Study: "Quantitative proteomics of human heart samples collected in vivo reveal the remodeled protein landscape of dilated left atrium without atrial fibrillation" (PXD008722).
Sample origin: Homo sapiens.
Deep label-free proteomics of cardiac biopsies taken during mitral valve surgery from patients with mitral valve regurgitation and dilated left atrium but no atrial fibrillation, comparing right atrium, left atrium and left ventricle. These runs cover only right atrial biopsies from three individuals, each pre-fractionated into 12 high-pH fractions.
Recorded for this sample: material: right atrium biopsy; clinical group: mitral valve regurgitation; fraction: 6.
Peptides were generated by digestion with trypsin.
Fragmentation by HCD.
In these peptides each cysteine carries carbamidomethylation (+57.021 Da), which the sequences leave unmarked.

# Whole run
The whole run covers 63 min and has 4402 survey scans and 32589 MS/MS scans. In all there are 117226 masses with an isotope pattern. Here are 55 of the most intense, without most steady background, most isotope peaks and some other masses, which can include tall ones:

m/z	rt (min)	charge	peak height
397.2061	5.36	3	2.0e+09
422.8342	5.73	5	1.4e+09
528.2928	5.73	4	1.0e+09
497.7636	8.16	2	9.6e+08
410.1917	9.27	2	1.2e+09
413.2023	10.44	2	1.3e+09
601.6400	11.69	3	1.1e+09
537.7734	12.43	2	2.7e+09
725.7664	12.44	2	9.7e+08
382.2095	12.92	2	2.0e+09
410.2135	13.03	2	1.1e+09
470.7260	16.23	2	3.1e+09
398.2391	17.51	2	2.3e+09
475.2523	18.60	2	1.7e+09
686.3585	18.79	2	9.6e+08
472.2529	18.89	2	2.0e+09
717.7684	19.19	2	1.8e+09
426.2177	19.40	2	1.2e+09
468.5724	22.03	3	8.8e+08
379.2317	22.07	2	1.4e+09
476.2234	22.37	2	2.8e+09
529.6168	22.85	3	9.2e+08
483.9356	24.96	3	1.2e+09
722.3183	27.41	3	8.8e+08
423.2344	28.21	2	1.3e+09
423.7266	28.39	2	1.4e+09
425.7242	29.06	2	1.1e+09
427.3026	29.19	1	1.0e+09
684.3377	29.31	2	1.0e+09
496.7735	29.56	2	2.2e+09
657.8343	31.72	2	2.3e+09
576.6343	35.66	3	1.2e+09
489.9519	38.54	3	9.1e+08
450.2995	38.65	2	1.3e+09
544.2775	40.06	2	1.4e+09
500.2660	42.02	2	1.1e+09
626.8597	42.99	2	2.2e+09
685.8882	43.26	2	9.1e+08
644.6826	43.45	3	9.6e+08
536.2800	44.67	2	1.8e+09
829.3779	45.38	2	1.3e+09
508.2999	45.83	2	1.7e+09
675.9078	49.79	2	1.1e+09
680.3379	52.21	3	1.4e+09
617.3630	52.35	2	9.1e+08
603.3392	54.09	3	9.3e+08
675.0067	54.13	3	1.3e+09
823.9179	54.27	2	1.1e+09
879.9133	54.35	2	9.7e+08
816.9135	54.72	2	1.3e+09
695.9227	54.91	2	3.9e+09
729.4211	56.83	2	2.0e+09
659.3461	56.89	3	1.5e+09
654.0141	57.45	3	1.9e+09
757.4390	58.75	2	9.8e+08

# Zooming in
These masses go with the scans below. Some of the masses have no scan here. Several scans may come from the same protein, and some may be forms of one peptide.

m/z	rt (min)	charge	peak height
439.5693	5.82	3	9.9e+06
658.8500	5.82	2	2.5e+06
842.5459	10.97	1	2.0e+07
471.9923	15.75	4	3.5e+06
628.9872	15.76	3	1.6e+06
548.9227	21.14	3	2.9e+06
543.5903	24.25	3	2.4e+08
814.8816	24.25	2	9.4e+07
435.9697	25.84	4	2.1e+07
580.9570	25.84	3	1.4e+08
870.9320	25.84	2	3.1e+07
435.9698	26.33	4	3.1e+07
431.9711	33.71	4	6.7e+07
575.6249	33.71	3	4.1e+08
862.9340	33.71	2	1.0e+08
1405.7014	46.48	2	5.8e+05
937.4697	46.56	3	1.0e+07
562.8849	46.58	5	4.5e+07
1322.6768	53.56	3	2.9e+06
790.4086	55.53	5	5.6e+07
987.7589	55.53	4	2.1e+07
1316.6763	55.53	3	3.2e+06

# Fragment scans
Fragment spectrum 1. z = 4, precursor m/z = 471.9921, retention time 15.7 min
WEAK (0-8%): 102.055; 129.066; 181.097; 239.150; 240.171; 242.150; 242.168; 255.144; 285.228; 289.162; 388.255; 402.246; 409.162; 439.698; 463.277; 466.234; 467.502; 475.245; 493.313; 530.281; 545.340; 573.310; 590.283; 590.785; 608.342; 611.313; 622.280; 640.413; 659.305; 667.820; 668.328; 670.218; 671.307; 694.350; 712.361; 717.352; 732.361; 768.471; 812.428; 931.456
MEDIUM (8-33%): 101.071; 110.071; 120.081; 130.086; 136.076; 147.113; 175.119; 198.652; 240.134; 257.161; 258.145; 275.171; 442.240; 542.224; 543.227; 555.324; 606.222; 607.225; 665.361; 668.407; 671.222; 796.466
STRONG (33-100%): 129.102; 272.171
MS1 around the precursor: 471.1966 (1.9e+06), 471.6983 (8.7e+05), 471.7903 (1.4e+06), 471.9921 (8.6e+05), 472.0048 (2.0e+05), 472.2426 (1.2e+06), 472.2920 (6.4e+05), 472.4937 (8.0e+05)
ID: KKALSNM[+15.9949]M[+15.9949]HFGGYIQK [0.99]
Identified fragments: 101.071: immonium Q, 110.071: immonium H, 120.081: immonium F, 129.102: b2++, 130.086: y1-NH3+, 136.076: immonium Y, 147.113: y1+, 240.171: b2-NH3+, 257.161: y2-H2O+, 258.145: y2-NH3+, 275.171: y2+, 388.255: y3+, 475.245: y8++, 590.283: y10-CH4SO++, 590.785: y10-CH4SO++ isotope, 608.342: y5+, 622.280: y10++, 659.305: b12-NH3++, 665.361: y6+, 667.820: b12++, 812.428: y7+

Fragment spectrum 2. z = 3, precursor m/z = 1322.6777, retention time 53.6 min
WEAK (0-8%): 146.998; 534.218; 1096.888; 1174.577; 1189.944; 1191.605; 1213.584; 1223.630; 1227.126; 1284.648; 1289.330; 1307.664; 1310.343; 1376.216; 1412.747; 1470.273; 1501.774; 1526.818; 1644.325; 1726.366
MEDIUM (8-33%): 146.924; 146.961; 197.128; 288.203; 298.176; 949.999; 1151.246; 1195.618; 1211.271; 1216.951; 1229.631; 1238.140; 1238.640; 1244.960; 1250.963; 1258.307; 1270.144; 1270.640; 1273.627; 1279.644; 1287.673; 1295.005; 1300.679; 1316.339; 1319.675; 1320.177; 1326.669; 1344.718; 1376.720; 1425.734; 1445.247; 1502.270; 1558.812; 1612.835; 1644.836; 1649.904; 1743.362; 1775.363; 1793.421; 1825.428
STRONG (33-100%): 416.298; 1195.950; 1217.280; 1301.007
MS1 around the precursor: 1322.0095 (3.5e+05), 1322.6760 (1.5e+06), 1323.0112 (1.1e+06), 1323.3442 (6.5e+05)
ID: LTTPTYGDLNHLVSATM[+15.9949]SGVTTCLRFPGQLN[+0.9840]ADLRK via the M+1 peak [0.50] or LTTPTYGDLNHLVSATM[+15.9949]SGVTTCLRFPGQ[+0.9840]LNADLRK via the M+1 peak [0.25] or LTTPTYGDLNHLVSATM[+15.9949]SGVTTCLRFPGQLNADLRK via the M+2 peak [0.10] or LTTPTYGDLNHLVSATMSGVTTCLRFP[+15.9949]GQLNADLRK via the M+2 peak [0.05]
Identified fragments for the first candidate: 197.128: b2-H2O+, 298.176: b3-H2O+, 416.298: y3+, 534.218: int. PTYGD, 1191.605: y21++, 1213.584: b11+, 1217.280: y33+++, 1227.126: y22++, 1238.640: y23-CH4SO++, 1250.963: y34+++, 1270.640: y23++, 1284.648: y35+++, 1301.007: precursor-CH4SO+++, 1316.339: precursor-H2O+++, 1320.177: y24++, 1326.669: b12+, 1344.718: y25-CH4SO++, 1376.720: y25++, 1425.734: b13+, 1445.247: y26++, 1470.273: y27-CH4SO++, 1502.270: y27++, 1526.818: y28-CH4SO++, 1558.812: y28++, 1612.835: y30-CH4SO++, 1644.836: y30++, 1726.366: y31++, 1775.363: b33++, 1793.421: y33-CH4SO++, 1825.428: y33++

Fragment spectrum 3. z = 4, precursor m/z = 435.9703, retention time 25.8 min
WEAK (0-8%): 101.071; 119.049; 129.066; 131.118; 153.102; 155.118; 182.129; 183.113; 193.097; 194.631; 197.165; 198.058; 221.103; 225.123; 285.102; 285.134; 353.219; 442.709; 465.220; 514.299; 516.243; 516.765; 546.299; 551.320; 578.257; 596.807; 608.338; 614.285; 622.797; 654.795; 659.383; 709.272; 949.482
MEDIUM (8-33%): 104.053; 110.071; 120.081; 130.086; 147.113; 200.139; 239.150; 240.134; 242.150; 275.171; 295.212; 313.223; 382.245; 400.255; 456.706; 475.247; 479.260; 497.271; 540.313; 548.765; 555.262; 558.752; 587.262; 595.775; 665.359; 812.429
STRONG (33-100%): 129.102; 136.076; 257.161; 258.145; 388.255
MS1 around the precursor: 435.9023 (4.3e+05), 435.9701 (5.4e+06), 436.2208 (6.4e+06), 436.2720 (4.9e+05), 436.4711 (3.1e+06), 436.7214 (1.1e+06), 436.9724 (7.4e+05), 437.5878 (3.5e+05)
Relative to scan 1, the neutral mass is about 144.09 Da lighter. Recurring here: scan 1's y1+, y2+, y3+, y5+, y6+, y7+ and y8++. Moved by the same mass, divided by the ion's charge: that scan's b12++ to 595.775 (b11++ here).
ID: KALSNMM[+15.9949]HFGGYIQK [0.95] or KALSNM[+15.9949]MHFGGYIQK [0.05]
Identified fragments for the first candidate: 101.071: immonium Q, 104.053: immonium M, 110.071: immonium H, 120.081: immonium F, 129.102: y1-H2O+, 130.086: y1-NH3+, 136.076: immonium Y, 147.113: y1+, 182.129: b2-H2O+, 183.113: b2-NH3+, 194.631: y3++, 200.139: b2+, 242.150: int. IQ, 257.161: y2-H2O+, 258.145: y2-NH3+, 275.171: y2+, 285.102: int. M[+15.9949]H, 285.134: int. HF, 295.212: b3-H2O+, 313.223: b3+, 382.245: b4-H2O+, 388.255: y3+, 400.255: b4+, 456.706: b8-NH3++, 465.220: b8++, 475.247: y8++, 497.271: b5-NH3+, 514.299: b5+, 516.765: y9-CH4SO++, 548.765: y9++, 551.320: y4+, 558.752: b10-NH3++, 587.262: b11-NH3++, 595.775: b11++, 608.338: y5+, 614.285: y10++, 665.359: y6+, 812.429: y7+, 949.482: y8+

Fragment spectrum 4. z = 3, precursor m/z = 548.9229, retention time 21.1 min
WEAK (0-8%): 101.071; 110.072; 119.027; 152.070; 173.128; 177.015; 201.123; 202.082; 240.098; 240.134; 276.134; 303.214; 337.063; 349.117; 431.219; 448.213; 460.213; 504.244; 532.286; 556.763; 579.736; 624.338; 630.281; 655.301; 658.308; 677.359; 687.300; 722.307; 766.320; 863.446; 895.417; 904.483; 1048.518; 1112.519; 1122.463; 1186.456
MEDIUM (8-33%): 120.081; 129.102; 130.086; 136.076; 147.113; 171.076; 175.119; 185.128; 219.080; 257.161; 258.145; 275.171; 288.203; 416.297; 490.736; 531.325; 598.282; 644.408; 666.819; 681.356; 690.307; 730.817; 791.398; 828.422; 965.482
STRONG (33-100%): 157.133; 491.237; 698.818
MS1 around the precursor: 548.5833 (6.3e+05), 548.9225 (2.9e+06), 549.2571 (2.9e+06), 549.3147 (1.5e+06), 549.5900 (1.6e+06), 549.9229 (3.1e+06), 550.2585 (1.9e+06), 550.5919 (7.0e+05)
ID: ALSNM[+15.9949]M[+31.9898]HFGGYIQK [0.30]
Identified fragments: 101.071: immonium Q, 110.072: immonium H, 120.081: immonium F, 129.102: y1-H2O+, 130.086: y1-NH3+, 136.076: immonium Y, 147.113: y1+, 157.133: a2+, 185.128: b2+, 257.161: y2-H2O+, 258.145: y2-NH3+, 275.171: y2+, 349.117: int. SNM[+15.9949], 556.763: y9++, 598.282: y10-CH4SO++, 630.281: y10++, 655.301: y11-CH4SO++, 687.300: y11++, 698.818: y12-CH4SO++, 722.307: y12-NH3++, 730.817: y12++, 1112.519: y9+

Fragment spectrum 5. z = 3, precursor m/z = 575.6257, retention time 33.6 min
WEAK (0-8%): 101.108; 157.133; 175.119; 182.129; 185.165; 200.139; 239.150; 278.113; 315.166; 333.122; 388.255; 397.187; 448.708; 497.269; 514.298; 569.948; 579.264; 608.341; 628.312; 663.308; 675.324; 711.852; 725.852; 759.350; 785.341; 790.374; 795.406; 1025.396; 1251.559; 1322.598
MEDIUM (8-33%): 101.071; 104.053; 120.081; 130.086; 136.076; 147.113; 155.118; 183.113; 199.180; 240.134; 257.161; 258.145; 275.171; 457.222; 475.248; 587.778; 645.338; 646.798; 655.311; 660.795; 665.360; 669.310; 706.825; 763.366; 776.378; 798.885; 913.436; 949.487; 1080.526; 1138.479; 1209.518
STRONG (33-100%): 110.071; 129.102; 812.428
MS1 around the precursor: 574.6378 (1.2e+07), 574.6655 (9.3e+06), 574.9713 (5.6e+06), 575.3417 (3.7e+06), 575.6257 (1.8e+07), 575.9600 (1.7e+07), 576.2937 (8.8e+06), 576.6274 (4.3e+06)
Compared with scan 3, this peptide measures about 16.00 Da lighter. Shared peaks include that scan's y1+, y2+, y3+, y5+, y6+, y7+, y8+ and y8++. Shifted by that mass, divided by the ion's charge: that scan's b8++ to 457.222, b11++ to 587.778.
ID: KALSNMMHFGGYIQK [0.99]
Identified fragments: 101.071: immonium Q, 101.108: a1+, 104.053: immonium M, 110.071: immonium H, 120.081: immonium F, 129.102: y1-H2O+, 130.086: y1-NH3+, 136.076: immonium Y, 147.113: y1+, 182.129: b2-H2O+, 183.113: b2-NH3+, 200.139: b2+, 257.161: y2-H2O+, 258.145: y2-NH3+, 275.171: y2+, 278.113: int. GGY, 315.166: int. LSN, 333.122: int. SNM, 388.255: y3+, 448.708: b8-NH3++, 457.222: b8++, 475.248: y8++, 497.269: b5-NH3+, 514.298: b5+, 569.948: precursor-NH3+++, 579.264: b11-NH3++, 587.778: b11++, 608.341: y5+, 628.312: b6-NH3+, 645.338: b6+, 660.795: b12-NH3++, 663.308: y11++, 665.360: y6+, 669.310: b12++, 706.825: y12++, 725.852: b13++, 759.350: b7-NH3+, 763.366: y13++, 776.378: b7+, 790.374: y14-NH3++, 795.406: y7-NH3+, 798.885: y14++, 812.428: y7+, 913.436: b8+, 949.487: y8+, 1080.526: y9+

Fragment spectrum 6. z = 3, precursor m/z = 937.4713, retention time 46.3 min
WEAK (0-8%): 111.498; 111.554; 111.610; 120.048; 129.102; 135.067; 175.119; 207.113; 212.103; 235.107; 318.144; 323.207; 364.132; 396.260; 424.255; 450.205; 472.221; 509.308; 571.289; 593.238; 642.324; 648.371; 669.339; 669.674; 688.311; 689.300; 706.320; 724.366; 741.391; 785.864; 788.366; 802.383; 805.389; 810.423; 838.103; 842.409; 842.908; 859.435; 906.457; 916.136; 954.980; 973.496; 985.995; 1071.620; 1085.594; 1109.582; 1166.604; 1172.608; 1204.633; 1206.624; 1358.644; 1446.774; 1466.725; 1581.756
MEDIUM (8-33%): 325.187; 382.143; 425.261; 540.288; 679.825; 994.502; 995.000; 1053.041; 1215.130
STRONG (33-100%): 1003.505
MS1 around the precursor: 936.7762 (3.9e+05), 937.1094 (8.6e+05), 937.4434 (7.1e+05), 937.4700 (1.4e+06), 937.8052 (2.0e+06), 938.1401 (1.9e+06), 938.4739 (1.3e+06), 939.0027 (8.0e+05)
ID: SFM[+15.9949]PNLVPPKIPDGERVDFDDIHR [0.99]
Identified fragments: 175.119: y1+, 207.113: a2+, 212.103: int. PN, 235.107: b2+, 318.144: b3-CH4SO+, 323.207: int. PPK, 325.187: int. PNL, 364.132: b3-H2O+, 382.143: b3+, 424.255: int. PNLV, 425.261: y3+, 450.205: y7-H2O++, 472.221: int. M[+15.9949]PNL, 540.288: y4+, 593.238: b5+, 642.324: b6-CH4SO+, 648.371: int. PPKIPD, 679.825: y11++, 688.311: b6-H2O+, 689.300: b6-NH3+, 706.320: b6+, 741.391: b7-CH4SO+, 785.864: y13++, 788.366: b7-NH3+, 802.383: y6+, 805.389: b7+, 810.423: y21+++, 842.409: y14++, 842.908: y14++ isotope, 859.435: y22+++, 906.457: y15++, 916.136: precursor-CH4SO+++, 954.980: y16++, 994.502: y17-H2O++, 995.000: y17-NH3++, 1003.505: y17++, 1053.041: y18++, 1109.582: y19++, 1166.604: y20++, 1206.624: y21-NH3++, 1215.130: y21++, 1358.644: y11+

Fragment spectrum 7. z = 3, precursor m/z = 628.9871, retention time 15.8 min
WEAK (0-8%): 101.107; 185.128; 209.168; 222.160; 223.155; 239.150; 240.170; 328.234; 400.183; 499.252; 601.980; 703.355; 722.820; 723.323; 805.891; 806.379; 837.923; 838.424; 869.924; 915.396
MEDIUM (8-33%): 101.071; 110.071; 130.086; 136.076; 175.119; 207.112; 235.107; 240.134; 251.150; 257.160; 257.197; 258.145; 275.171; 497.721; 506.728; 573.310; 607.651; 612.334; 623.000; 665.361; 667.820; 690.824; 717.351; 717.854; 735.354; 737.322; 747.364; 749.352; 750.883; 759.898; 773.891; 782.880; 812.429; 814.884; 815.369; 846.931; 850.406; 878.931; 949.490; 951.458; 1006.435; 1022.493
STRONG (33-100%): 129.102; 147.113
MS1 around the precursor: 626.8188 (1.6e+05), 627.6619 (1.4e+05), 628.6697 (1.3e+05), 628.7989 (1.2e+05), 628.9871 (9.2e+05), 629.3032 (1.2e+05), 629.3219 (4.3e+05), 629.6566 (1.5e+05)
Same neutral mass as scan 1, in a different charge state and at about the same time. The peaks in common include that scan's b2++, b12++, y1+, y2+, y6+ and y7+.
ID: KKALSNM[+15.9949]M[+15.9949]HFGGYIQK [0.99]
Identified fragments: 101.071: immonium Q, 101.107: a1+, 110.071: immonium H, 129.102: b2++, 130.086: y1-NH3+, 136.076: immonium Y, 147.113: y1+, 185.128: int. AL, 240.170: b2-NH3+, 257.160: y2-H2O+, 257.197: b2+, 258.145: y2-NH3+, 275.171: y2+, 328.234: b3+, 607.651: precursor-CH4SO+++, 665.361: y6+, 667.820: b12++, 690.824: y12-CH4SO++, 722.820: y12++, 723.323: y12++ isotope, 749.352: b13++, 782.880: y14-CH4SO++, 805.891: b14++, 812.429: y7+, 814.884: y14++, 846.931: y15-CH4SO++, 869.924: b15++, 878.931: y15++, 949.490: y8+

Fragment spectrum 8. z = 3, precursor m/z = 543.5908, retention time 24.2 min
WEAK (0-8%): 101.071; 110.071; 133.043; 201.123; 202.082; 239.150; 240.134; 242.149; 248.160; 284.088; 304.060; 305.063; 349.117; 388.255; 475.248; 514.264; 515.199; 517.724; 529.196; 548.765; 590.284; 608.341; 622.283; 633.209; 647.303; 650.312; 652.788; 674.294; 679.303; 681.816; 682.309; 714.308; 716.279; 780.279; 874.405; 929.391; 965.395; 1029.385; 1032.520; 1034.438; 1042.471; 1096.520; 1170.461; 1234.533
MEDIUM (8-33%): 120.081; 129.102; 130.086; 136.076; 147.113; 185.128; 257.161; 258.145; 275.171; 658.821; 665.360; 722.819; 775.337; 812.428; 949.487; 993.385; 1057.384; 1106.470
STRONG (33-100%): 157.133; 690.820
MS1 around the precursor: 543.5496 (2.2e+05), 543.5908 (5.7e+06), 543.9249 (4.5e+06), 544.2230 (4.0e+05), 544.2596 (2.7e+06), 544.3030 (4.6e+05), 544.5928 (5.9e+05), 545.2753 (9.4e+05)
Relative to scan 3, this peptide measures about 112.10 Da lighter. Recurring here: that scan's y2+, y3+, y5+, y6+, y7+, y8+, y8++ and y9++.
ID: ALSNM[+15.9949]M[+15.9949]HFGGYIQK [0.99]
Identified fragments: 101.071: immonium Q, 110.071: immonium H, 120.081: immonium F, 129.102: y1-H2O+, 130.086: y1-NH3+, 136.076: immonium Y, 147.113: y1+, 157.133: a2+, 185.128: b2+, 201.123: int. LS, 202.082: int. SN, 242.149: int. IQ, 257.161: y2-H2O+, 258.145: y2-NH3+, 275.171: y2+, 349.117: int. SNM[+15.9949], 388.255: y3+, 475.248: y8++, 548.765: y9++, 590.284: y10-CH4SO++, 608.341: y5+, 622.283: y10++, 647.303: y11-CH4SO++, 665.360: y6+, 679.303: y11++, 690.820: y12-CH4SO++, 714.308: y12-NH3++, 722.819: y12++, 812.428: y7+, 949.487: y8+, 1032.520: y9-CH4SO+, 1096.520: y9+

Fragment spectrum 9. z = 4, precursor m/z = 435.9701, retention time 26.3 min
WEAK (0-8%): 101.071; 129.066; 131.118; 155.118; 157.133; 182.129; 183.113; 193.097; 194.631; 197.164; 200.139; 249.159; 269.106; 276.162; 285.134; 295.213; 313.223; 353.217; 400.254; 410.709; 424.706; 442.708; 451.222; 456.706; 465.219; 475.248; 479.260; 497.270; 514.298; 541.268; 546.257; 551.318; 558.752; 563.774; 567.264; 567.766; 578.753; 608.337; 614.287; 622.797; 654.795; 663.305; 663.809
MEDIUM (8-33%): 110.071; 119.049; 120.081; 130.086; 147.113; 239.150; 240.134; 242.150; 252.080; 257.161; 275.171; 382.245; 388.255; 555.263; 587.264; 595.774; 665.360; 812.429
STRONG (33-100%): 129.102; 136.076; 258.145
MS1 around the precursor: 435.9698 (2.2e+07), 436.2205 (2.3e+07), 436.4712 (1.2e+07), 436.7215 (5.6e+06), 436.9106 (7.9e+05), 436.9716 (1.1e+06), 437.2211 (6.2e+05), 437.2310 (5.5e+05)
The same precursor as scan 3. Shared peaks include that scan's y3+, y3++, y4+, y5+, y6+, y7+, y8++ and y10++.
ID: KALSNMM[+15.9949]HFGGYIQK [0.65] or KALSNM[+15.9949]MHFGGYIQK [0.35]
Identified fragments for the first candidate: 101.071: immonium Q, 110.071: immonium H, 120.081: immonium F, 129.102: y1-H2O+, 130.086: y1-NH3+, 136.076: immonium Y, 147.113: y1+, 182.129: b2-H2O+, 183.113: b2-NH3+, 194.631: y3++, 200.139: b2+, 242.150: int. IQ, 257.161: y2-H2O+, 258.145: y2-NH3+, 275.171: y2+, 276.162: y4++, 285.134: int. HF, 295.213: b3-H2O+, 313.223: b3+, 382.245: b4-H2O+, 388.255: y3+, 400.254: b4+, 456.706: b8-NH3++, 465.219: b8++, 475.248: y8++, 497.270: b5-NH3+, 514.298: b5+, 551.318: y4+, 558.752: b10-NH3++, 567.264: b10++, 567.766: b10++ isotope, 587.264: b11-NH3++, 595.774: b11++, 608.337: y5+, 614.287: y10++, 665.360: y6+, 812.429: y7+

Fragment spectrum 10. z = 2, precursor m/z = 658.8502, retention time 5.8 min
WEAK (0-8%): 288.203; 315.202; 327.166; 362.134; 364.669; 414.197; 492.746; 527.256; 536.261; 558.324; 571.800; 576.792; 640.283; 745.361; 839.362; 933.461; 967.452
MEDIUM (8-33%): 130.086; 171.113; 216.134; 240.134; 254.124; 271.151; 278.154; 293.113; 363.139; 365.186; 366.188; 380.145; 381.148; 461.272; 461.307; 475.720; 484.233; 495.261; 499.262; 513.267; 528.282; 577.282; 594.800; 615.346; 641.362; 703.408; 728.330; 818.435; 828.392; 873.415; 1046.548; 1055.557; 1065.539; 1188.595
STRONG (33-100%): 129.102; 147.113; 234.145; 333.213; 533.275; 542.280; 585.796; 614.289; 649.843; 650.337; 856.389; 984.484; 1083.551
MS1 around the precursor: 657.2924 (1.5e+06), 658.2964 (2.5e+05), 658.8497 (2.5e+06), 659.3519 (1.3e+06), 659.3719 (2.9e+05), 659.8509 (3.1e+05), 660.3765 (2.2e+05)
ID: NRIN[+0.9840]DNQKVSK [0.99]
Identified fragments: 129.102: y1-H2O+, 130.086: y1-NH3+, 147.113: y1+, 216.134: y2-H2O+, 234.145: y2+, 254.124: b2-NH3+, 271.151: b2+, 315.202: y3-H2O+, 333.213: y3+, 364.669: b6++, 461.307: y4+, 484.233: b8-NH3++, 492.746: b8++, 499.262: b4+, 533.275: b9-H2O++, 542.280: b9++, 576.792: b10-H2O++, 577.282: b10-NH3++, 585.796: b10++, 614.289: b5+, 649.843: precursor-H2O++, 650.337: precursor-NH3++, 703.408: y6+, 728.330: b6+, 818.435: y7+, 828.392: a7+, 839.362: b7-NH3+, 856.389: b7+, 933.461: y8+, 967.452: b8-NH3+, 984.484: b8+, 1046.548: y9+, 1055.557: a9+, 1065.539: b9-H2O+, 1083.551: b9+

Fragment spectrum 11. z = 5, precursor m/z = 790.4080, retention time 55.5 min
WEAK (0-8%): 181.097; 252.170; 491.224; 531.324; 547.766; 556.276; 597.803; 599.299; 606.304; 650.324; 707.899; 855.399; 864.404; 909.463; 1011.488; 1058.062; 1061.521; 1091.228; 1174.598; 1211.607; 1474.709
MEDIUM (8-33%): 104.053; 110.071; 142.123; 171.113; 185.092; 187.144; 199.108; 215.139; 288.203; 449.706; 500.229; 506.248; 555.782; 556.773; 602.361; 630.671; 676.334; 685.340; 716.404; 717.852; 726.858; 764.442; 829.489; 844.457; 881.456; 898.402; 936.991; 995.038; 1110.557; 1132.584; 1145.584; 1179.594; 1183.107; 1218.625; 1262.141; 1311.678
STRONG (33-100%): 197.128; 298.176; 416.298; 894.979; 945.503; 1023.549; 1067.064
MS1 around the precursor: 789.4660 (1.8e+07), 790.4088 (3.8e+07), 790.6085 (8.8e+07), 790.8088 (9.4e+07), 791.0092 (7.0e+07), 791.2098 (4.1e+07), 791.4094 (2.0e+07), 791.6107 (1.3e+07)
ID: LTTPTYGDLNHLVSATMSGVTTCLRFPGQLNADLRK [0.99]
Identified fragments: 104.053: immonium M, 110.071: immonium H, 171.113: int. TP-CO, 181.097: int. TP-H2O, 187.144: a2+, 197.128: b2-H2O+, 199.108: int. TP, 215.139: b2+, 298.176: b3-H2O+, 416.298: y3+, 531.324: y4+, 602.361: y5+, 630.671: y16+++, 707.899: y12++, 716.404: y6+, 764.442: y13++, 829.489: y7+, 844.457: y14++, 894.979: y15++, 936.991: y16-NH3++, 945.503: y16++, 995.038: y17++, 1023.549: y18++, 1058.062: y19-H2O++, 1067.064: y19++, 1091.228: y30+++, 1132.584: y20++, 1145.584: y31+++, 1174.598: y21-NH3++, 1183.107: y21++, 1211.607: y33+++, 1218.625: y22++, 1262.141: y23++, 1311.678: y24++

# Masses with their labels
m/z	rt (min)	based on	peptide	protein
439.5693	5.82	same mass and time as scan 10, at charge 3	NRIN[+0.9840]DNQKVSK	TNNT2
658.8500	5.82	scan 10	NRIN[+0.9840]DNQKVSK	TNNT2
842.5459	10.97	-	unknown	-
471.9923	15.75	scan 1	KKALSNM[+15.9949]M[+15.9949]HFGGYIQK	TNNT2
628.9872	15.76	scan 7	KKALSNM[+15.9949]M[+15.9949]HFGGYIQK	TNNT2
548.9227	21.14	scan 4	ALSNM[+15.9949]M[+31.9898]HFGGYIQK (only a guess)	TNNT2, if the peptide is right
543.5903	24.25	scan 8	ALSNM[+15.9949]M[+15.9949]HFGGYIQK	TNNT2
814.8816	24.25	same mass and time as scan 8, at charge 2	ALSNM[+15.9949]M[+15.9949]HFGGYIQK	TNNT2
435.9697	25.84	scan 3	KALSNMM[+15.9949]HFGGYIQK (site uncertain)	TNNT2
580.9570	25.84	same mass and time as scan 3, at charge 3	KALSNMM[+15.9949]HFGGYIQK (site uncertain)	TNNT2
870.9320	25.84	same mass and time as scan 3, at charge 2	KALSNMM[+15.9949]HFGGYIQK (site uncertain)	TNNT2
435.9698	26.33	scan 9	KALSNMM[+15.9949]HFGGYIQK (site uncertain)	TNNT2
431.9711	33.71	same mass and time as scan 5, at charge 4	KALSNMMHFGGYIQK	TNNT2
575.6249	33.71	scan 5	KALSNMMHFGGYIQK	TNNT2
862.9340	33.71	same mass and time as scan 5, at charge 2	KALSNMMHFGGYIQK	TNNT2
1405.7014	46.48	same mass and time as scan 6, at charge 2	SFM[+15.9949]PNLVPPKIPDGERVDFDDIHR	TNNT2
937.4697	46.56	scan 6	SFM[+15.9949]PNLVPPKIPDGERVDFDDIHR	TNNT2
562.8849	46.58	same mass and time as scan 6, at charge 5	SFM[+15.9949]PNLVPPKIPDGERVDFDDIHR	TNNT2
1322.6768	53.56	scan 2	LTTPTYGDLNHLVSATM[+15.9949]SGVTTCLRFPGQLN[+0.9840]ADLRK via the M+1 peak (modification uncertain)	TUBB (or a close relative)
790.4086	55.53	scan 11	LTTPTYGDLNHLVSATMSGVTTCLRFPGQLNADLRK	TUBB (or a close relative)
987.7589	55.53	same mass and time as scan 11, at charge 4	LTTPTYGDLNHLVSATMSGVTTCLRFPGQLNADLRK	TUBB (or a close relative)
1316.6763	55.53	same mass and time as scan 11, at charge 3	LTTPTYGDLNHLVSATMSGVTTCLRFPGQLNADLRK	TUBB (or a close relative)

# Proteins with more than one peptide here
- Scans 1, 3, 5, 6, 7, 8, 9 and 10: 5 peptides of Troponin T, cardiac muscle (TNNT2, P45379). These scans cover residues 79-102, 185-200 and 276-286 of its 298 residues. Scan 4 may belong here too.